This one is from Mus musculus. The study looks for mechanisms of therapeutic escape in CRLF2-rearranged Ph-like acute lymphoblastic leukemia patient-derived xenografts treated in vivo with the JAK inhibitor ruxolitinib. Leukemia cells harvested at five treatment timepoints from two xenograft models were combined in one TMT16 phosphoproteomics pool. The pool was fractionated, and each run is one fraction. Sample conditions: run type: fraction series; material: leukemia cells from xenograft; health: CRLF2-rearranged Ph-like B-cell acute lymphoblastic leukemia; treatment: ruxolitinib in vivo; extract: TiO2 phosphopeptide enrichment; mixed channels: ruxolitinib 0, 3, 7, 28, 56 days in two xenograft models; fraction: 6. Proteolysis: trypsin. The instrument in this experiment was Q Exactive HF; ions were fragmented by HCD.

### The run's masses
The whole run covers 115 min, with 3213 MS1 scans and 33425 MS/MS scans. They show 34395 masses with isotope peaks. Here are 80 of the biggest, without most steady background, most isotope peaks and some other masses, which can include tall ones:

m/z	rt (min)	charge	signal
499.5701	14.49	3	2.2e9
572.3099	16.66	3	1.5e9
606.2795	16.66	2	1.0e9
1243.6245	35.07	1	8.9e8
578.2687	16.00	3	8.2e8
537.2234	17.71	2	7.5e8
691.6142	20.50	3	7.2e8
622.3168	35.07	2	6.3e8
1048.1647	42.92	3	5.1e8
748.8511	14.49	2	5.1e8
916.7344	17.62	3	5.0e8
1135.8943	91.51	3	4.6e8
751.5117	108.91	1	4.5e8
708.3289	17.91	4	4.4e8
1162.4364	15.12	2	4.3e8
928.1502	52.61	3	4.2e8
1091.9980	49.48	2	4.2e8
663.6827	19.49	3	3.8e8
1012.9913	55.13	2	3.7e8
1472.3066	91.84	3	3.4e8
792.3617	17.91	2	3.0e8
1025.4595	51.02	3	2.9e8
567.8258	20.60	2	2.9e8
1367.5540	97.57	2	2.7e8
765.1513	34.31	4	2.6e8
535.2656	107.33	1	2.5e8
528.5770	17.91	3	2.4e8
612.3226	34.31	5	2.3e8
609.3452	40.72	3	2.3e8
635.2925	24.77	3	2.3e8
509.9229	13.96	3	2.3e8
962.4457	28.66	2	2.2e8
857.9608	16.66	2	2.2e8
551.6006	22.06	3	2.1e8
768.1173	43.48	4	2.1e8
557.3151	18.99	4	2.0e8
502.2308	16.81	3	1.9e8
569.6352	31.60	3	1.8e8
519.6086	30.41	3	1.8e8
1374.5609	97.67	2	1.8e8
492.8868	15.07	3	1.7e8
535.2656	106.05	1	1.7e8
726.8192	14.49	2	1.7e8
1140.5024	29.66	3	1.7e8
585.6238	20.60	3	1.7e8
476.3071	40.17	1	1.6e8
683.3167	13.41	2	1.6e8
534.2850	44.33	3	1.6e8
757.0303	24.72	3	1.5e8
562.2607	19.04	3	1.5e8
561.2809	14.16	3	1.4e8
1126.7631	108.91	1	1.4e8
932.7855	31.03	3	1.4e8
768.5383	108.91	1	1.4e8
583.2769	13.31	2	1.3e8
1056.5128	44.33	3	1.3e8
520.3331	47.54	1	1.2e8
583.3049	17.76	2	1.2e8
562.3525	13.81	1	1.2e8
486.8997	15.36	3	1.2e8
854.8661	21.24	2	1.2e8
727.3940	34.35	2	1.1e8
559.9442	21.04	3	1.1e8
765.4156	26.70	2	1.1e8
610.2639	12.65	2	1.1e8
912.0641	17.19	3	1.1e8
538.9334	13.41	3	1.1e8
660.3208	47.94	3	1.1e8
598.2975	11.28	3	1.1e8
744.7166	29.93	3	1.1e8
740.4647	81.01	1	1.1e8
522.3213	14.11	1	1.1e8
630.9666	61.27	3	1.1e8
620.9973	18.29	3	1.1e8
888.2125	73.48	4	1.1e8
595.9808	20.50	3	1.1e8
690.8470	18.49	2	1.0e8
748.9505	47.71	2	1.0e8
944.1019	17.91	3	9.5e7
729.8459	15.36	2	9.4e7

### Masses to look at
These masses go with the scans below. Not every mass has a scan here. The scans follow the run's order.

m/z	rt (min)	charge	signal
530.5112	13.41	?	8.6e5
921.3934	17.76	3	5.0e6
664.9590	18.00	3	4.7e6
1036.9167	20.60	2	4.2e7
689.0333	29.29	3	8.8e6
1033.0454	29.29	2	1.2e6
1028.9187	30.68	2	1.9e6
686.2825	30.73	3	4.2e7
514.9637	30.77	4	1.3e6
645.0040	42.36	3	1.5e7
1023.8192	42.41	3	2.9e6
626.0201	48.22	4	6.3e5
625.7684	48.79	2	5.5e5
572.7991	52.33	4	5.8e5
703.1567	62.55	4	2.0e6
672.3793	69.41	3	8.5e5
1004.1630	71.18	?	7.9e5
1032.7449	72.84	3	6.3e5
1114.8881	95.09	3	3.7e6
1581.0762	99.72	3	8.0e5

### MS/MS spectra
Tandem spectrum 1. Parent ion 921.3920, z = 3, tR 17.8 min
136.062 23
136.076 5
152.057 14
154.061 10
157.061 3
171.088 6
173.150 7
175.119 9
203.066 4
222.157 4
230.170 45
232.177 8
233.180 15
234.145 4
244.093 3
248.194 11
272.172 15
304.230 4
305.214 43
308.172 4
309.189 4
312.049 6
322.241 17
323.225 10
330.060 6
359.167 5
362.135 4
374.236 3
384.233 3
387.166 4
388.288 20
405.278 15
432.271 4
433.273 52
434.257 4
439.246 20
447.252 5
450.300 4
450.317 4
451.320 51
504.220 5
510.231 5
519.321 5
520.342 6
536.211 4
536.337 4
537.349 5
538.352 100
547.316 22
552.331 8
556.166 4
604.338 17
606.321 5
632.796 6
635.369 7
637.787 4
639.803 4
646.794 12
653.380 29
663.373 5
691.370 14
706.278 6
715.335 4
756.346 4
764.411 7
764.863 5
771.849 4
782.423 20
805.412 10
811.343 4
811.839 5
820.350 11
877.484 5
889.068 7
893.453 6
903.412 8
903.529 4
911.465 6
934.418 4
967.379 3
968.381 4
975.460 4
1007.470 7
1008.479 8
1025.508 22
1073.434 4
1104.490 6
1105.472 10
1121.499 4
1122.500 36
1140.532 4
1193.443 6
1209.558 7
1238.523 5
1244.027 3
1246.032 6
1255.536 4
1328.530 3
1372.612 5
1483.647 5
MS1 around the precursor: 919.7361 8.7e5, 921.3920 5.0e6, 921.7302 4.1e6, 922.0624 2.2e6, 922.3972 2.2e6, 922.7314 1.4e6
Top hit: no peptide assigned

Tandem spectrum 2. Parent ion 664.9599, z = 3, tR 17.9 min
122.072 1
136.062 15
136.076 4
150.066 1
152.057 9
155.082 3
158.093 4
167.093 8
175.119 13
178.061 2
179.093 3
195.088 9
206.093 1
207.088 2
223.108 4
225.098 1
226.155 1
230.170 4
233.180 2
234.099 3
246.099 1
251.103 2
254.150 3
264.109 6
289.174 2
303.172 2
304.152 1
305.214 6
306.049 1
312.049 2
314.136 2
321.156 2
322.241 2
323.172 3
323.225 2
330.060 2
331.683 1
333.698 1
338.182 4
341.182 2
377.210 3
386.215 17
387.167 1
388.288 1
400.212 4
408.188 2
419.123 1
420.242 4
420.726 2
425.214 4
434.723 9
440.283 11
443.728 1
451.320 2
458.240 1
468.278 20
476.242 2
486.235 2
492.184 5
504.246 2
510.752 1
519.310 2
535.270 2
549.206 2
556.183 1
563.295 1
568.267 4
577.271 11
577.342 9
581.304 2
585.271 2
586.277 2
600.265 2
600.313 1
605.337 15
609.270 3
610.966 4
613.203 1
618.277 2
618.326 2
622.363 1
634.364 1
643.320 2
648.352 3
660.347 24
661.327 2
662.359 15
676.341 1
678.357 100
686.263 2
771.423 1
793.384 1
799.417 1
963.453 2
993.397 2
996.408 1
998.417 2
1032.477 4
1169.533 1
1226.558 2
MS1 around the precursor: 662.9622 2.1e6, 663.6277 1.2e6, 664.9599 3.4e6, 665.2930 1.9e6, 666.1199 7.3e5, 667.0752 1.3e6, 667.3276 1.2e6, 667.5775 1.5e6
Top hit: [+304.2071]-YHGHS[+79.9663]M[+15.9949]SDPGVSYR (confidence 65%); else [+304.2071]-YHGHSM[+15.9949]S[+79.9663]DPGVSYR (confidence 35%)
The doubt is over which residue is modified.
Fragment assignments (best match): y6 at 678.357 | y6-H2O at 660.347 | b1 at 468.278 | b3 at 662.359 | b2 at 605.337 | y1 at 175.119 | a1 at 440.283 | a2 at 577.342 | int(HG) at 195.088 | b5-H3PO4++ at 434.723 | int(HG-CO) at 167.093 | cleaved tag at 305.214 | y2 at 338.182 | b4++ at 400.212 | y1-NH3 at 158.093 | int(SY-CO) at 223.108 | immonium Y at 136.076 | y3 at 425.214 | int(PG) at 155.082 | b8-H3PO4++ at 609.270 | int(PGV) at 254.150 | y9-CH4SO at 963.453 | int(PGVS) at 341.182 | b2++ at 303.172 | y2-NH3 at 321.156 | y3-NH3 at 408.188 | y5 at 581.304 | y6-NH3 at 661.327 | int(SY) at 251.103 | int(PGVSY) at 504.246 | b3++ at 331.683 | a3 at 634.364 | b4 at 799.417 | a4 at 771.423 | y5-H2O at 563.295 | y7 at 793.384

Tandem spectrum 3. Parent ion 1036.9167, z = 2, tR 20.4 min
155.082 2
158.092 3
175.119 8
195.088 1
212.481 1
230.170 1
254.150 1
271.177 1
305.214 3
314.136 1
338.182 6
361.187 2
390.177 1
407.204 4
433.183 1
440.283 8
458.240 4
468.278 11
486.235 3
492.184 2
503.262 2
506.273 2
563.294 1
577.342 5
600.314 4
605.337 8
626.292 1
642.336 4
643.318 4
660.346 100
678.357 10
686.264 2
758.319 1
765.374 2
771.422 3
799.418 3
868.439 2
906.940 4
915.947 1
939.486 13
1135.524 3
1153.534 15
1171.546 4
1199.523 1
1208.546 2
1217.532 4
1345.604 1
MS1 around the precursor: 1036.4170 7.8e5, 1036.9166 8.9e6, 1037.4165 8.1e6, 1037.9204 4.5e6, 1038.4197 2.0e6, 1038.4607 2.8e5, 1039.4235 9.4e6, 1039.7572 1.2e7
Top hit: [+304.2071]-YHGHS[+79.9663]M[+15.9949]SDPGVS[+79.9663]YR (confidence 80%); else [+304.2071]-YHGHSM[+15.9949]S[+79.9663]DPGVS[+79.9663]YR (confidence 20%)
The doubt is over which residue is modified.
Fragment assignments (best match): y6-H3PO4 at 660.346 | b1 at 468.278 | b2 at 605.337 | y1 at 175.119 | a1 at 440.283 | y2 at 338.182 | a2 at 577.342 | y3-H3PO4 at 407.204 | b8-H3PO4 at 1217.532 | b4 at 799.418 | a4 at 771.422 | cleaved tag at 305.214 | y1-NH3 at 158.092 | b5-H3PO4 at 868.439 | int(PG) at 155.082 | y4-H3PO4 at 506.273 | y6 at 758.319 | int(PGV) at 254.150 | y5-H3PO4 at 563.294 | int(HG) at 195.088

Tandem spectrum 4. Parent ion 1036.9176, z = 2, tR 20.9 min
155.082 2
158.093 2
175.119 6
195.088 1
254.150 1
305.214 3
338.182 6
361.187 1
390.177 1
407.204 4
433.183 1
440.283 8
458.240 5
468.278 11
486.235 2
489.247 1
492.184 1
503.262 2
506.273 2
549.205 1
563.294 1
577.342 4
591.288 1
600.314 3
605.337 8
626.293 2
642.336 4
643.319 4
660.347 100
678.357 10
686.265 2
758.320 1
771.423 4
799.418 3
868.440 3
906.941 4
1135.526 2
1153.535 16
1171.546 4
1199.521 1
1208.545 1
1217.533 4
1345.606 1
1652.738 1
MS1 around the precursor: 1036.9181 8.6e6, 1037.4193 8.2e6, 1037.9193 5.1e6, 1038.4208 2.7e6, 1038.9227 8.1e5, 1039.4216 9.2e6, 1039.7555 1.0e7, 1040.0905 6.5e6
Top hit: [+304.2071]-YHGHS[+79.9663]M[+15.9949]SDPGVS[+79.9663]YR (confidence 80%); else [+304.2071]-YHGHSM[+15.9949]S[+79.9663]DPGVS[+79.9663]YR (confidence 20%)
The doubt is over which residue is modified.
Fragment assignments (best match): y6-H3PO4 at 660.347 | b1 at 468.278 | a1 at 440.283 | b2 at 605.337 | y1 at 175.119 | y2 at 338.182 | a2 at 577.342 | y3-H3PO4 at 407.204 | b8-H3PO4 at 1217.533 | a4 at 771.423 | b4 at 799.418 | b5-H3PO4 at 868.440 | cleaved tag at 305.214 | y1-NH3 at 158.093 | int(PG) at 155.082 | y4-H3PO4 at 506.273 | int(HG) at 195.088 | y6 at 758.320 | y5-H3PO4 at 563.294 | int(PGV) at 254.150

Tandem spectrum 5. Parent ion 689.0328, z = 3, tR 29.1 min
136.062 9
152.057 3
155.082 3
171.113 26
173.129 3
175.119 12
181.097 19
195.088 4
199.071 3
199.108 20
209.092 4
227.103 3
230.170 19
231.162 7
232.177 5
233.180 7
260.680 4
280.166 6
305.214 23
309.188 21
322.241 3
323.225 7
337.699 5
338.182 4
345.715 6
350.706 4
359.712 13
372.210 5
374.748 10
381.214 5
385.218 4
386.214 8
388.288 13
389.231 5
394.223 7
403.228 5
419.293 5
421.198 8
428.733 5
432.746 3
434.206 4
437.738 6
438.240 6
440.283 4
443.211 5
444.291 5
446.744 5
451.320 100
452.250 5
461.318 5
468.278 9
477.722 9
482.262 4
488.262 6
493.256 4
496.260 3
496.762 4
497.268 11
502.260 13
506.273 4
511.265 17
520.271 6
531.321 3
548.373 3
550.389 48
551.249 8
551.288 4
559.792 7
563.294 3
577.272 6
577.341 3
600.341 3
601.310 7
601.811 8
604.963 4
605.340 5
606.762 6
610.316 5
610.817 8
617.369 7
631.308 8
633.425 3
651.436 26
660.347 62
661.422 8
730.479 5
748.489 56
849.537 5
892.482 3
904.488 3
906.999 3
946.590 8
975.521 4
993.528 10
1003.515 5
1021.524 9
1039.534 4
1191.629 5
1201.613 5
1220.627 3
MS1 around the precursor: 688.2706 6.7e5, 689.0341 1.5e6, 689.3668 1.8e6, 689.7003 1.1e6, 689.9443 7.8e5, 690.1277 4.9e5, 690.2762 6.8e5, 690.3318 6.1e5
Top hit: [+304.2071]-RSS[+79.9663]TSSEPTPTVK[+304.2071] (confidence 90%)
Fragment assignments: y1 at 451.320 | y4 at 748.489 | y2 at 550.389 | int(PT-CO) at 171.113 | y3 at 651.436 | cleaved tag at 305.214 | b3-H3PO4++ at 309.188 | int(PT) at 199.108 | int(PT-H2O) at 181.097 | b7-H3PO4++ at 511.265 | b4-H3PO4++ at 359.712 | y4++ at 374.748 | b7-H3PO4 at 1021.524 | b7-H2O++ at 551.249 | y6 at 946.590 | b1++ at 231.162 | b3-H3PO4 at 617.369 | b8-H3PO4++ at 559.792 | y4-H2O at 730.479 | y5 at 849.537 | b1 at 461.318 | b5-H3PO4++ at 403.228 | b6-H3PO4++ at 446.744 | b5-H2O++ at 443.211 | b9-H3PO4++ at 610.316 | int(EP-H2O) at 209.092 | b2-NH3 at 531.321 | y3-H2O at 633.425 | int(EP) at 227.103 | b6-H3PO4 at 892.482

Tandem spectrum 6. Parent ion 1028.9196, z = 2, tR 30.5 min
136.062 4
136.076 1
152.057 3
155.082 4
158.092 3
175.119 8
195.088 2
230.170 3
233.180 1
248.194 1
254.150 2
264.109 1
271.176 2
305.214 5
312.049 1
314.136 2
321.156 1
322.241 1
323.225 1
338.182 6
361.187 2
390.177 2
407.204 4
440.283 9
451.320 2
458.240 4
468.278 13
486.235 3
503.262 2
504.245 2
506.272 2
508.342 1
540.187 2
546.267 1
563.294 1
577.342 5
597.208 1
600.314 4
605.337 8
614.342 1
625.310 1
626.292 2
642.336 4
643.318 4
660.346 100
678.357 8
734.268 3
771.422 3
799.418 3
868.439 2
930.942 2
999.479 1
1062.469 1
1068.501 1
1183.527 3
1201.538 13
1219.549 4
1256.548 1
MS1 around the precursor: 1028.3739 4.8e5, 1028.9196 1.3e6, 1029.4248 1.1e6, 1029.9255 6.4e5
Top hit: [+304.2071]-YHGHS[+79.9663]MSDPGVS[+79.9663]YR (confidence 85%); else [+304.2071]-YHGHSMS[+79.9663]DPGVS[+79.9663]YR (confidence 10%)
The doubt is over which residue is modified.
Fragment assignments (best match): y6-H3PO4 at 660.346 | b8-H3PO4 at 1201.538 | b1 at 468.278 | a1 at 440.283 | b2 at 605.337 | y1 at 175.119 | y2 at 338.182 | cleaved tag at 305.214 | a2 at 577.342 | y3-H3PO4 at 407.204 | int(PG) at 155.082 | a4 at 771.422 | y1-NH3 at 158.092 | b4 at 799.418 | b5-H3PO4 at 868.439 | int(PGV) at 254.150 | int(HG) at 195.088 | y4-H3PO4 at 506.272 | y2-NH3 at 321.156 | b6-H3PO4 at 999.479 | y5-H3PO4 at 563.294 | immonium Y at 136.076

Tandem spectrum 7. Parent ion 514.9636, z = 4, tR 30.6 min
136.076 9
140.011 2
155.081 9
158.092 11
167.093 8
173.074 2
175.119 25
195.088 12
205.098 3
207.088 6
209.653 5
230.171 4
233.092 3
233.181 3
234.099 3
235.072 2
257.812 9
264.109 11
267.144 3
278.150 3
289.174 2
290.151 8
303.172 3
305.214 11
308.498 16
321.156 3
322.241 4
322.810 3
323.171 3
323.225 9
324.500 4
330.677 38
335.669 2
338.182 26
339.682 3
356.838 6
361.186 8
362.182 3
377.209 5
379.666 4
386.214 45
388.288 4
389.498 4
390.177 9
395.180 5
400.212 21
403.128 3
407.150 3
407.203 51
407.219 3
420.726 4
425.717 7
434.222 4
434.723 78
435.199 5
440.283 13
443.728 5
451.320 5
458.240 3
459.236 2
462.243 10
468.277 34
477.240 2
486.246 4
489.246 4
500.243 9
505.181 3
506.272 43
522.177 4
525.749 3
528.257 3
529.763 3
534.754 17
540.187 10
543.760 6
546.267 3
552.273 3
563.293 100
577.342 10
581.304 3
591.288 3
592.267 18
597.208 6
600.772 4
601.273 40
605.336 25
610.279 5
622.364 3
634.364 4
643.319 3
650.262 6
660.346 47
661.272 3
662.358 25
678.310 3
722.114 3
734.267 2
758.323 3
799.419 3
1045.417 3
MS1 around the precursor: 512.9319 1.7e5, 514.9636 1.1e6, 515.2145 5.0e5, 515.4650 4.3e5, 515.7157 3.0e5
Same neutral mass as scan 6, in a different charge state and at about the same time. The peaks in common include scan 6's b1, b2, b4, y1 and y2.
Top hit: [+304.2071]-YHGHS[+79.9663]MSDPGVS[+79.9663]YR (confidence 95%); else [+304.2071]-YHGHSMS[+79.9663]DPGVS[+79.9663]YR (confidence 5%)
The doubt is over which residue is modified.
Fragment assignments (best match): y5-H3PO4 at 563.293 | b5-H3PO4++ at 434.723 | y3-H3PO4 at 407.203 | y6-H3PO4 at 660.346 | y4-H3PO4 at 506.272 | b8-H3PO4++ at 601.273 | y6-H3PO4++ at 330.677 | b1 at 468.277 | y2 at 338.182 | b2 at 605.336 | y1 at 175.119 | b3 at 662.358 | b4++ at 400.212 | a1 at 440.283 | int(HG) at 195.088 | y1-NH3 at 158.092 | cleaved tag at 305.214 | a2 at 577.342 | immonium Y at 136.076 | b6-H3PO4++ at 500.243 | int(PG) at 155.081 | int(HG-CO) at 167.093 | b7-H3PO4++ at 543.760 | b8++ at 650.262 | y6++ at 379.666 | a3 at 634.364 | y3 at 505.181 | b4 at 799.419 | b5+++ at 322.810 | y6 at 758.323 | b4+++ at 267.144 | y2-NH3 at 321.156 | y5 at 661.272 | b2++ at 303.172 | b10-H3PO4++ at 678.310

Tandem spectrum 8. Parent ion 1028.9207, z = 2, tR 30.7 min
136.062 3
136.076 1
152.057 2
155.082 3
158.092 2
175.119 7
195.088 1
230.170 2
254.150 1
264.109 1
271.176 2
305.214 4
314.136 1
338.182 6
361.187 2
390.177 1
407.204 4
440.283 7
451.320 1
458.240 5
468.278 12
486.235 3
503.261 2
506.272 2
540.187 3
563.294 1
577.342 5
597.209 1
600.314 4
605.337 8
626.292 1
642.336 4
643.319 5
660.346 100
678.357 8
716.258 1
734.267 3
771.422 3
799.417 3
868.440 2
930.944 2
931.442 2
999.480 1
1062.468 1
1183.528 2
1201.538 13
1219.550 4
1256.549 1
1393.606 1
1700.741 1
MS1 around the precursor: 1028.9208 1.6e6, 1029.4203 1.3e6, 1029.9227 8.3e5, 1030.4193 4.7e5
Same neutral mass as scan 7, in a different charge state and at about the same time. Shared peaks include scan 7's b1, b2, b4, y1 and y2.
Top hit: [+304.2071]-YHGHS[+79.9663]MSDPGVS[+79.9663]YR (confidence 85%); else [+304.2071]-YHGHSMS[+79.9663]DPGVS[+79.9663]YR (confidence 10%)
The doubt is over which residue is modified.
Fragment assignments (best match): y6-H3PO4 at 660.346 | b8-H3PO4 at 1201.538 | b1 at 468.278 | b2 at 605.337 | a1 at 440.283 | y1 at 175.119 | y2 at 338.182 | a2 at 577.342 | cleaved tag at 305.214 | y3-H3PO4 at 407.204 | b4 at 799.417 | int(PG) at 155.082 | a4 at 771.422 | b5-H3PO4 at 868.440 | y1-NH3 at 158.092 | y4-H3PO4 at 506.272 | immonium Y at 136.076 | y5-H3PO4 at 563.294 | int(PGV) at 254.150 | int(HG) at 195.088 | b6-H3PO4 at 999.480

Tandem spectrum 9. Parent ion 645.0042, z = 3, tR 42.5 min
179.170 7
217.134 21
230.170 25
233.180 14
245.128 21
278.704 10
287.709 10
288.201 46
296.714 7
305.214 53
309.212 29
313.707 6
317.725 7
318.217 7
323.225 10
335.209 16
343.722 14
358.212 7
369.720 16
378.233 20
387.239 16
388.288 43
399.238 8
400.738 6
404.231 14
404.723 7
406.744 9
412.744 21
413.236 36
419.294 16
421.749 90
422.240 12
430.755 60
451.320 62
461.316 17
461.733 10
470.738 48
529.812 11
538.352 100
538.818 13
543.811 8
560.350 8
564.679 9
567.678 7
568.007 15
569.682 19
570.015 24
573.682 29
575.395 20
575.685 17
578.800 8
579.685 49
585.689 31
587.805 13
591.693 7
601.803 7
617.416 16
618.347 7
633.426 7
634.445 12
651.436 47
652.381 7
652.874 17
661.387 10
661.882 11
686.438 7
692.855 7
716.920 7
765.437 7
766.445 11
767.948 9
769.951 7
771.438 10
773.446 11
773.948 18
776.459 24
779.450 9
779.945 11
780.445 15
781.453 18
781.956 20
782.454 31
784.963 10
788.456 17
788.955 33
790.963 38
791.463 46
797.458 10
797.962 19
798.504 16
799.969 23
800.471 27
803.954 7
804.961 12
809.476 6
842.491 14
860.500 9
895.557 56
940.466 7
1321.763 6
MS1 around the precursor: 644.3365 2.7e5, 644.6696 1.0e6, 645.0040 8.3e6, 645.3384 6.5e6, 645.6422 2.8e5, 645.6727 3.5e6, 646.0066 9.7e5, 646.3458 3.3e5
Top hit: [+304.2071]-RRS[+79.9663]SS[+79.9663]PFLSK[+304.2071] (confidence 95%)
Fragment assignments: y2 at 538.352 | y1 at 451.320 | y5 at 895.557 | cleaved tag at 305.214 | b5-H3PO4++ at 470.738 | y3 at 651.436 | b2++ at 309.212 | b1 at 461.316 | b4-H3PO4++ at 387.239 | y4 at 798.504 | b2 at 617.416 | b3-H3PO4++ at 343.722 | b9-H3PO4++ at 692.855 | b5-H3PO4 at 940.466 | b3-H3PO4 at 686.438 | int(PFL) at 358.212 | y3-H2O at 633.426

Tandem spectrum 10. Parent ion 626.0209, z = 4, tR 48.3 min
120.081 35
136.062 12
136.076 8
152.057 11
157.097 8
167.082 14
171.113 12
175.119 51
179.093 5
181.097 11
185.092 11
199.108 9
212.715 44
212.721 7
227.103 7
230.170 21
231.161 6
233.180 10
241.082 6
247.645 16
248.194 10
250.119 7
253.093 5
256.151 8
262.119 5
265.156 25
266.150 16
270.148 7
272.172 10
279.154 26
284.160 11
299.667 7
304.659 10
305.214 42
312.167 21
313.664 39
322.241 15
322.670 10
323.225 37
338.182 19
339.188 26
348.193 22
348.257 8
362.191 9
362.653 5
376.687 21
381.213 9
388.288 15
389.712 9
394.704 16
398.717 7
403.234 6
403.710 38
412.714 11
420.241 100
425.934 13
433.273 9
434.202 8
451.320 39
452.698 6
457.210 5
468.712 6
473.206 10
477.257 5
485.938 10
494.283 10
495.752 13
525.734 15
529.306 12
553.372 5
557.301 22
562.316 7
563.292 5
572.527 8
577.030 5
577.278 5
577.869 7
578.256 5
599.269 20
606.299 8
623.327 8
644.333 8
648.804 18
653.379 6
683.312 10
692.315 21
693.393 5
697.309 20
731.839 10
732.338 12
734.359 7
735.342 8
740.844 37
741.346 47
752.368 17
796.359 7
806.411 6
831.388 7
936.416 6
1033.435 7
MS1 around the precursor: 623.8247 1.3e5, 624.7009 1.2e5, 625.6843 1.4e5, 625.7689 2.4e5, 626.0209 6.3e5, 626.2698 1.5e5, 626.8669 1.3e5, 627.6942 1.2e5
Top hit: [+304.2071]-DHS[+79.9663]PTPSVFNS[+79.9663]DEERYR at M+1 (confidence 70%); else [+304.2071]-DHSPT[+79.9663]PSVFNS[+79.9663]DEERYR at M+1 (confidence 25%)
The doubt is over which residue is modified.
Fragment assignments (best match): b1 at 420.241 | y1 at 175.119 | y12-H3PO4++ isotope at 741.346 | cleaved tag at 305.214 | b3-H3PO4++ at 313.664 | y12-H3PO4++ at 740.844 | immonium F at 120.081 | b2++ at 279.154 | b2 at 557.301 | y11-H3PO4++ at 692.315 | y4++ at 312.167 | y5++ at 376.687 | y9-H3PO4++ at 599.269 | y2 at 338.182 | y10-H3PO4++ at 648.804 | y5 at 752.368 | int(PSV-H2O) at 266.150 | y3++ at 247.645 | y8-H3PO4++ at 525.734 | int(PS-H2O) at 167.082 | a2 at 529.306 | int(PT-CO) at 171.113 | int(PS) at 185.092 | int(PT-H2O) at 181.097 | int(PSV) at 284.160 | b5-H3PO4++ at 412.714 | y3 at 494.283 | b4-H3PO4++ at 362.191 | int(PT) at 199.108 | y6++ at 434.202 | immonium Y at 136.076 | y4 at 623.327 | y5-NH3 at 735.342 | int(PS-CO) at 157.097 | y4-NH3 at 606.299 | b2-H2O++ at 270.148 | y5-H2O at 734.359 | b5-H2O++ at 452.698 | y7-H3PO4 at 936.416 | y7-H3PO4++ at 468.712 | y3-NH3 at 477.257 | b3++ at 362.653 | int(FN) at 262.119 | int(EERY) at 578.256

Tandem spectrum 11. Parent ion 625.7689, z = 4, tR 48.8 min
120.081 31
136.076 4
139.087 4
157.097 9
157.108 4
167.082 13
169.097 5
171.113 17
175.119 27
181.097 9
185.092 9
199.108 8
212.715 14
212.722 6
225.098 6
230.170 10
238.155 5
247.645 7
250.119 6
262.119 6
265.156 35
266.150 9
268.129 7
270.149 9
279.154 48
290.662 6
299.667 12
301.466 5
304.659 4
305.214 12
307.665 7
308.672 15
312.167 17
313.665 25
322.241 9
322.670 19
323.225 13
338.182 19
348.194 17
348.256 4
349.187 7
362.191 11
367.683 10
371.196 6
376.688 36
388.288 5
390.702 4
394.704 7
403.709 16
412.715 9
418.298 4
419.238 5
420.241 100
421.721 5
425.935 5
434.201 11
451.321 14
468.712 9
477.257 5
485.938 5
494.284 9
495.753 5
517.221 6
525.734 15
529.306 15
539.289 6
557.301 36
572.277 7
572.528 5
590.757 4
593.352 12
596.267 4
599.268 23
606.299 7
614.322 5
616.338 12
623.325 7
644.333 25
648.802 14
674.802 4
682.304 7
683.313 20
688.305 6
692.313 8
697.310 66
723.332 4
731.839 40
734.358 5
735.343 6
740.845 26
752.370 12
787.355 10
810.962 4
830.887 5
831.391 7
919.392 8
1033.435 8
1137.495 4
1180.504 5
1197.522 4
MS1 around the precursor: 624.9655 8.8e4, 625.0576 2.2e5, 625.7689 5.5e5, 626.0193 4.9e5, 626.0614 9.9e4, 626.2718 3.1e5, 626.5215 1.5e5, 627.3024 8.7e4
Top hit: [+304.2071]-DHSPT[+79.9663]PSVFNS[+79.9663]DEERYR (confidence 95%)
Fragment assignments: b1 at 420.241 | b2++ at 279.154 | y5++ at 376.688 | b2 at 557.301 | immonium F at 120.081 | y1 at 175.119 | y12-H3PO4++ at 740.845 | b3 at 644.333 | b3-H2O++ at 313.665 | y9-H3PO4++ at 599.268 | b3++ at 322.670 | y2 at 338.182 | y4++ at 312.167 | a2 at 529.306 | y8-H3PO4++ at 525.734 | y10-H3PO4++ at 648.802 | int(SP-H2O) at 167.082 | y5 at 752.370 | a3 at 616.338 | cleaved tag at 305.214 | b4-H2O++ at 362.191 | y6++ at 434.201 | y5-H2O++ at 367.683 | y7-H3PO4++ at 468.712 | int(SP) at 185.092 | b2-H2O++ at 270.149 | y3 at 494.284 | int(SP-CO) at 157.097 | b5-H3PO4++ at 412.715 | y11-H3PO4++ at 692.313 | y4-NH3 at 606.299 | y3++ at 247.645 | y4 at 623.325 | b2-H2O at 539.289 | y5-NH3 at 735.343 | int(HS) at 225.098 | b4++ at 371.196 | int(FN) at 262.119 | y5-H2O at 734.358 | y3-NH3 at 477.257 | y9-H3PO4 at 1197.522 | y1-H2O at 157.108 | immonium Y at 136.076

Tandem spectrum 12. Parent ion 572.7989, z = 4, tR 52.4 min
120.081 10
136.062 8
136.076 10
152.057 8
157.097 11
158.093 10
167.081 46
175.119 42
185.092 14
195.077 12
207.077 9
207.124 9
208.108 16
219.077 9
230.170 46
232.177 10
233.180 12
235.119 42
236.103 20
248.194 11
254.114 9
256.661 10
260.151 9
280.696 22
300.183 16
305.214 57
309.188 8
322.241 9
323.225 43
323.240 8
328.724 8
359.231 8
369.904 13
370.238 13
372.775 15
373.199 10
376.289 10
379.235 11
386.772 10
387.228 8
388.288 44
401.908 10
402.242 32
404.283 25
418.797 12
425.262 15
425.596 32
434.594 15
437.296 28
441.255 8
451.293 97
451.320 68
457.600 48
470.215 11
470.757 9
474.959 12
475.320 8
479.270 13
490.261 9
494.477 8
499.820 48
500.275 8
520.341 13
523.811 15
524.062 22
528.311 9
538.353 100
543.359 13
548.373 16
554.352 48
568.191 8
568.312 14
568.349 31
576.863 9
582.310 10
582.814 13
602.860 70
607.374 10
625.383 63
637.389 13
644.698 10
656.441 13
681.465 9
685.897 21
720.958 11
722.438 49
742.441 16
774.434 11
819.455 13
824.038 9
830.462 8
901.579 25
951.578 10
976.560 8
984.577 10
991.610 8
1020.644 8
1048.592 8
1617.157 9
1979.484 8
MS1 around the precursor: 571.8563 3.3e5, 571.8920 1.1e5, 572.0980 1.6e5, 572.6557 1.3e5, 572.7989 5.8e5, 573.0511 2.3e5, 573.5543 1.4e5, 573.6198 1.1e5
Top hit: [+304.2071]-VRLVEPHS[+79.9663]PS[+79.9663]PSSK[+304.2071] (confidence 99%)
Fragment assignments: y2 at 538.353 | b5++ at 451.293 | b8-H3PO4++ at 602.860 | y1 at 451.320 | y3 at 625.383 | cleaved tag at 305.214 | y4 at 722.438 | b6++ at 499.820 | b7++ at 568.349 | b1 at 404.283 | b5 at 901.579 | b2++ at 280.696 | b3-NH3 at 656.441 | y2-H2O at 520.341 | b2-NH3 at 543.359 | b7+++ at 379.235 | b4++ at 386.772 | y3-H2O at 607.374 | a1 at 376.289 | b3-NH3++ at 328.724

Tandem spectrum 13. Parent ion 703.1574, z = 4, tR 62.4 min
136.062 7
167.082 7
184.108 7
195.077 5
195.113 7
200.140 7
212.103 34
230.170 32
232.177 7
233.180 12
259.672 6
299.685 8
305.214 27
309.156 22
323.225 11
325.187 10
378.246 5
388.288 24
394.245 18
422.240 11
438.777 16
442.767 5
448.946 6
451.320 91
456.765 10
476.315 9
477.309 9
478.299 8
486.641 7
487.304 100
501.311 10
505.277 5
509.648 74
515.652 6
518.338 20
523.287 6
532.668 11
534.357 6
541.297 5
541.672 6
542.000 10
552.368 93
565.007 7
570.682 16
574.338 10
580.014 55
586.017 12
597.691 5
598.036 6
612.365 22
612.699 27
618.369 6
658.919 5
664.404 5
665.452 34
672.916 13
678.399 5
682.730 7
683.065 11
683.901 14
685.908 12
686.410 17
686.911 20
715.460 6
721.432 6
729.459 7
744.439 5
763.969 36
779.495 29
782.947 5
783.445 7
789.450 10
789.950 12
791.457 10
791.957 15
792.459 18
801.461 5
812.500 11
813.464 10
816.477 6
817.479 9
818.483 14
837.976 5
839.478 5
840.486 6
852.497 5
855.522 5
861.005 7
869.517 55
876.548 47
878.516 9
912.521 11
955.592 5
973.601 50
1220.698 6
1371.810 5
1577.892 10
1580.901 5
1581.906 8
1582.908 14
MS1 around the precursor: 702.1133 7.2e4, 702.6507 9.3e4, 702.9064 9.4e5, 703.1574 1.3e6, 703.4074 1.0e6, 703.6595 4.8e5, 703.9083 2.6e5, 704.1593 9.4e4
Top hit: no peptide assigned

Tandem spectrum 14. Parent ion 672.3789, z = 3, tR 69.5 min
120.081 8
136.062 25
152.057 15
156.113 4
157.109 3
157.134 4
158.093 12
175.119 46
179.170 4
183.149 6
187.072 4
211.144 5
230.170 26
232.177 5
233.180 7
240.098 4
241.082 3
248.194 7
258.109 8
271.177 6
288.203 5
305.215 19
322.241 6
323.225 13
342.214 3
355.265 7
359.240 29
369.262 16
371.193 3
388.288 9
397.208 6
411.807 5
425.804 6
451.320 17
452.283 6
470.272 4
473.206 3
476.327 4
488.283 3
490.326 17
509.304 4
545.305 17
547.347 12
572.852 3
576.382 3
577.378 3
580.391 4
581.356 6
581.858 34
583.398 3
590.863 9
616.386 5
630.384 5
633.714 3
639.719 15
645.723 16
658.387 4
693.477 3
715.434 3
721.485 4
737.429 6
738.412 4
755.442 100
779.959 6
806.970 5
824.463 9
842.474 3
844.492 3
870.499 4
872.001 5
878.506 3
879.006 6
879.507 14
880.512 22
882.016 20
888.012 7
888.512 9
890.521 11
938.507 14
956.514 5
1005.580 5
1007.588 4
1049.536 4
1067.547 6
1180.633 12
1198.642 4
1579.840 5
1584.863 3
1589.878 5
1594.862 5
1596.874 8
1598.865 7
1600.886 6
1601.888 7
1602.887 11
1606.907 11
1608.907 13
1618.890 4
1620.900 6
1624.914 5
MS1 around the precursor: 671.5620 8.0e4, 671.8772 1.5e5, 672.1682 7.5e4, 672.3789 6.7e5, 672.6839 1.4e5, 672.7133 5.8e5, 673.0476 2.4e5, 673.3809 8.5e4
Top hit: [+304.2071]-K[+304.2071]LENS[+79.9663]PLGEALR (confidence 99%)
Fragment assignments: y7 at 755.442 | y1 at 175.119 | b5-H3PO4++ at 581.858 | y3 at 359.240 | cleaved tag at 305.215 | y5 at 545.305 | b3++ at 490.326 | b1++ at 369.262 | precursor-H3PO4+++ at 639.719 | y9-H3PO4 at 938.507 | b4++ at 547.347 | y1-NH3 at 158.093 | y11-H3PO4 at 1180.633 | y8-H3PO4 at 824.463 | int(GEA) at 258.109 | y10-H3PO4 at 1067.547 | b9-H3PO4++ at 779.959 | y7-H2O at 737.429 | int(PLGE) at 397.208 | b2++ at 425.804 | int(PL-CO) at 183.149 | y2-NH3 at 271.177 | b6-H3PO4++ at 630.384 | int(PL) at 211.144 | y2 at 288.203 | int(GE) at 187.072 | y4-H2O at 470.272 | y7-NH3 at 738.412 | int(GEA-H2O) at 240.098 | y6 at 658.387 | y1-H2O at 157.109 | int(LGEA) at 371.193 | y3-NH3 at 342.214 | b8-H3PO4++ at 715.434 | y4 at 488.283

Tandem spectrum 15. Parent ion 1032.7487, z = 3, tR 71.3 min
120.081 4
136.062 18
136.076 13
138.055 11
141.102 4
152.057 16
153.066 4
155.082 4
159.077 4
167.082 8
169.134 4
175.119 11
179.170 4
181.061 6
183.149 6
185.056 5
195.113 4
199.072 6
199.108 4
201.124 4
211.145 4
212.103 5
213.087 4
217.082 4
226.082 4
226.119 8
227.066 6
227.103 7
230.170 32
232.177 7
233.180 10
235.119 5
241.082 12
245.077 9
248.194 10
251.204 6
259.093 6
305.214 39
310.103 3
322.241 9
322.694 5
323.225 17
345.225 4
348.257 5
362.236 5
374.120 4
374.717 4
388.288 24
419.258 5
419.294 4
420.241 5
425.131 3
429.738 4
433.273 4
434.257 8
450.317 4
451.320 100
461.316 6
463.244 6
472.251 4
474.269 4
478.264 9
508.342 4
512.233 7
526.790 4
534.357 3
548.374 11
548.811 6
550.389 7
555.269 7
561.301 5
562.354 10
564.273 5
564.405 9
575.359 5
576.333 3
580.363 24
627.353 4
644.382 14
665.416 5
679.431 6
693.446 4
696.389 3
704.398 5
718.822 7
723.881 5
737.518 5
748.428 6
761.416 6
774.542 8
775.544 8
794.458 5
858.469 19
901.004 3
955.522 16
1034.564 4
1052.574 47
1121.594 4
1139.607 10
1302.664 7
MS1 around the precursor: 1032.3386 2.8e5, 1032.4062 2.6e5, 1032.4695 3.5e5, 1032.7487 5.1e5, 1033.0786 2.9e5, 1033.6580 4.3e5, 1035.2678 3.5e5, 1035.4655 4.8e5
Top hit: [+304.2071]-NRS[+79.9663]PS[+79.9663]DS[+79.9663]DM[+15.9949]EDYSPPPSLSEVAR (confidence 85%)
Fragment assignments: y10 at 1052.574 | cleaved tag at 305.214 | y8 at 858.469 | y9 at 955.522 | b3-H3PO4 at 644.382 | immonium Y at 136.076 | y1 at 175.119 | y11 at 1139.607 | y9++ at 478.264 | y12 at 1302.664 | b6-H3PO4++ at 512.233 | y7 at 761.416 | b1 at 419.258 | y5 at 561.301 | b2 at 575.359 | b3-H3PO4++ at 322.694 | y8++ at 429.738 | y3 at 345.225 | y10++ at 526.790 | y4 at 474.269 | y10-H2O at 1034.564 | y11-H2O at 1121.594

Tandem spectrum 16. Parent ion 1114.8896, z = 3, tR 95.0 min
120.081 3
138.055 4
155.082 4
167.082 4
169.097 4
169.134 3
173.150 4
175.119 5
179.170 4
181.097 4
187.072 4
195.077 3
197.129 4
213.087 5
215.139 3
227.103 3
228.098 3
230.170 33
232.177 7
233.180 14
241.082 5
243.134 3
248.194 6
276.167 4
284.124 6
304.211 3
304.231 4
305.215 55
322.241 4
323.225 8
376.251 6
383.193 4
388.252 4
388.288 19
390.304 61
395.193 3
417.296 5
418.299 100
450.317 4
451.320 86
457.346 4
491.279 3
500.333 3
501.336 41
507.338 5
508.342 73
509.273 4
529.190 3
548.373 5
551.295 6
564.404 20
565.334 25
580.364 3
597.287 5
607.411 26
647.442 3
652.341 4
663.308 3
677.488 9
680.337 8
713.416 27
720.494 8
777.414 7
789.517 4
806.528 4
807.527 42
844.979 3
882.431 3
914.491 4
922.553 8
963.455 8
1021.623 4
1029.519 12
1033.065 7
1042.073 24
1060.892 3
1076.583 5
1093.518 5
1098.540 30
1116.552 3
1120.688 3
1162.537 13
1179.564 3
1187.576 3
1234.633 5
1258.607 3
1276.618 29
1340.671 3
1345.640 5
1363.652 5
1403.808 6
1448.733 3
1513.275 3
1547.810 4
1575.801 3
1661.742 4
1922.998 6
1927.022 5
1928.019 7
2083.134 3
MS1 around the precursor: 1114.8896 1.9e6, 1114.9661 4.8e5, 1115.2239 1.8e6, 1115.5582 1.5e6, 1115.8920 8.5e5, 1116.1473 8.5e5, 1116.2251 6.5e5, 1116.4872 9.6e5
Top hit: [+304.2071]-IM[+15.9949]PDSNDS[+79.9663]PPAEREPGEVVDSLVGK[+304.2071] (confidence 99%)
Fragment assignments: b1 at 418.299 | y1 at 451.320 | y2 at 508.342 | a1 at 390.304 | cleaved tag at 305.215 | y5 at 807.527 | b2-CH4SO at 501.336 | b4-CH4SO at 713.416 | y3 at 607.411 | b2 at 565.334 | y17++ at 1042.073 | b8-H3PO4 at 1162.537 | b7-CH4SO at 1029.519 | int(PPAERE) at 680.337 | y6 at 922.553 | y4 at 720.494 | b4 at 777.414 | y17-H2O++ at 1033.065 | y11 at 1403.808 | int(PPAER) at 551.295 | int(EPG) at 284.124 | int(PD) at 213.087 | y18-H3PO4++ at 1076.583 | y21-H3PO4++ at 1234.633 | int(PGEVVD) at 597.287 | b7 at 1093.518 | int(PGEV) at 383.193 | y7 at 1021.623 | int(PA) at 169.097 | int(PG) at 155.082 | b6-CH4SO at 914.491 | int(GE) at 187.072 | y5-H2O at 789.517 | y8 at 1120.688 | y13++ at 844.979 | int(EP) at 227.103 | int(PDSND) at 529.190 | y17 at 2083.134 | y3++ at 304.211 | int(PPAE) at 395.193 | y23-H3PO4++ at 1340.671

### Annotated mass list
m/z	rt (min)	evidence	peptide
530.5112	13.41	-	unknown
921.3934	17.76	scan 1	unknown
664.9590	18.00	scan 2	[+304.2071]-YHGHS[+79.9663]M[+15.9949]SDPGVSYR (site uncertain)
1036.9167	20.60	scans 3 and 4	[+304.2071]-YHGHS[+79.9663]M[+15.9949]SDPGVS[+79.9663]YR (site uncertain)
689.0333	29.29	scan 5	[+304.2071]-RSS[+79.9663]TSSEPTPTVK[+304.2071]
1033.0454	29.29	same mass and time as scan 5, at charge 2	[+304.2071]-RSS[+79.9663]TSSEPTPTVK[+304.2071]
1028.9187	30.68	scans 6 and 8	[+304.2071]-YHGHS[+79.9663]MSDPGVS[+79.9663]YR (site uncertain)
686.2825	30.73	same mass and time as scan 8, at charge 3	[+304.2071]-YHGHS[+79.9663]MSDPGVS[+79.9663]YR (site uncertain)
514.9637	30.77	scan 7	[+304.2071]-YHGHS[+79.9663]MSDPGVS[+79.9663]YR (site uncertain)
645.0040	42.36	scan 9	[+304.2071]-RRS[+79.9663]SS[+79.9663]PFLSK[+304.2071]
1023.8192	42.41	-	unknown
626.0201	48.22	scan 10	[+304.2071]-DHS[+79.9663]PTPSVFNS[+79.9663]DEERYR at M+1 (site uncertain)
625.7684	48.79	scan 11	[+304.2071]-DHSPT[+79.9663]PSVFNS[+79.9663]DEERYR
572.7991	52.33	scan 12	[+304.2071]-VRLVEPHS[+79.9663]PS[+79.9663]PSSK[+304.2071]
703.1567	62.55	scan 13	unknown
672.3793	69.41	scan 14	[+304.2071]-K[+304.2071]LENS[+79.9663]PLGEALR
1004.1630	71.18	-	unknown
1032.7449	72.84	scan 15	[+304.2071]-NRS[+79.9663]PS[+79.9663]DS[+79.9663]DM[+15.9949]EDYSPPPSLSEVAR
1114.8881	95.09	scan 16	[+304.2071]-IM[+15.9949]PDSNDS[+79.9663]PPAEREPGEVVDSLVGK[+304.2071]
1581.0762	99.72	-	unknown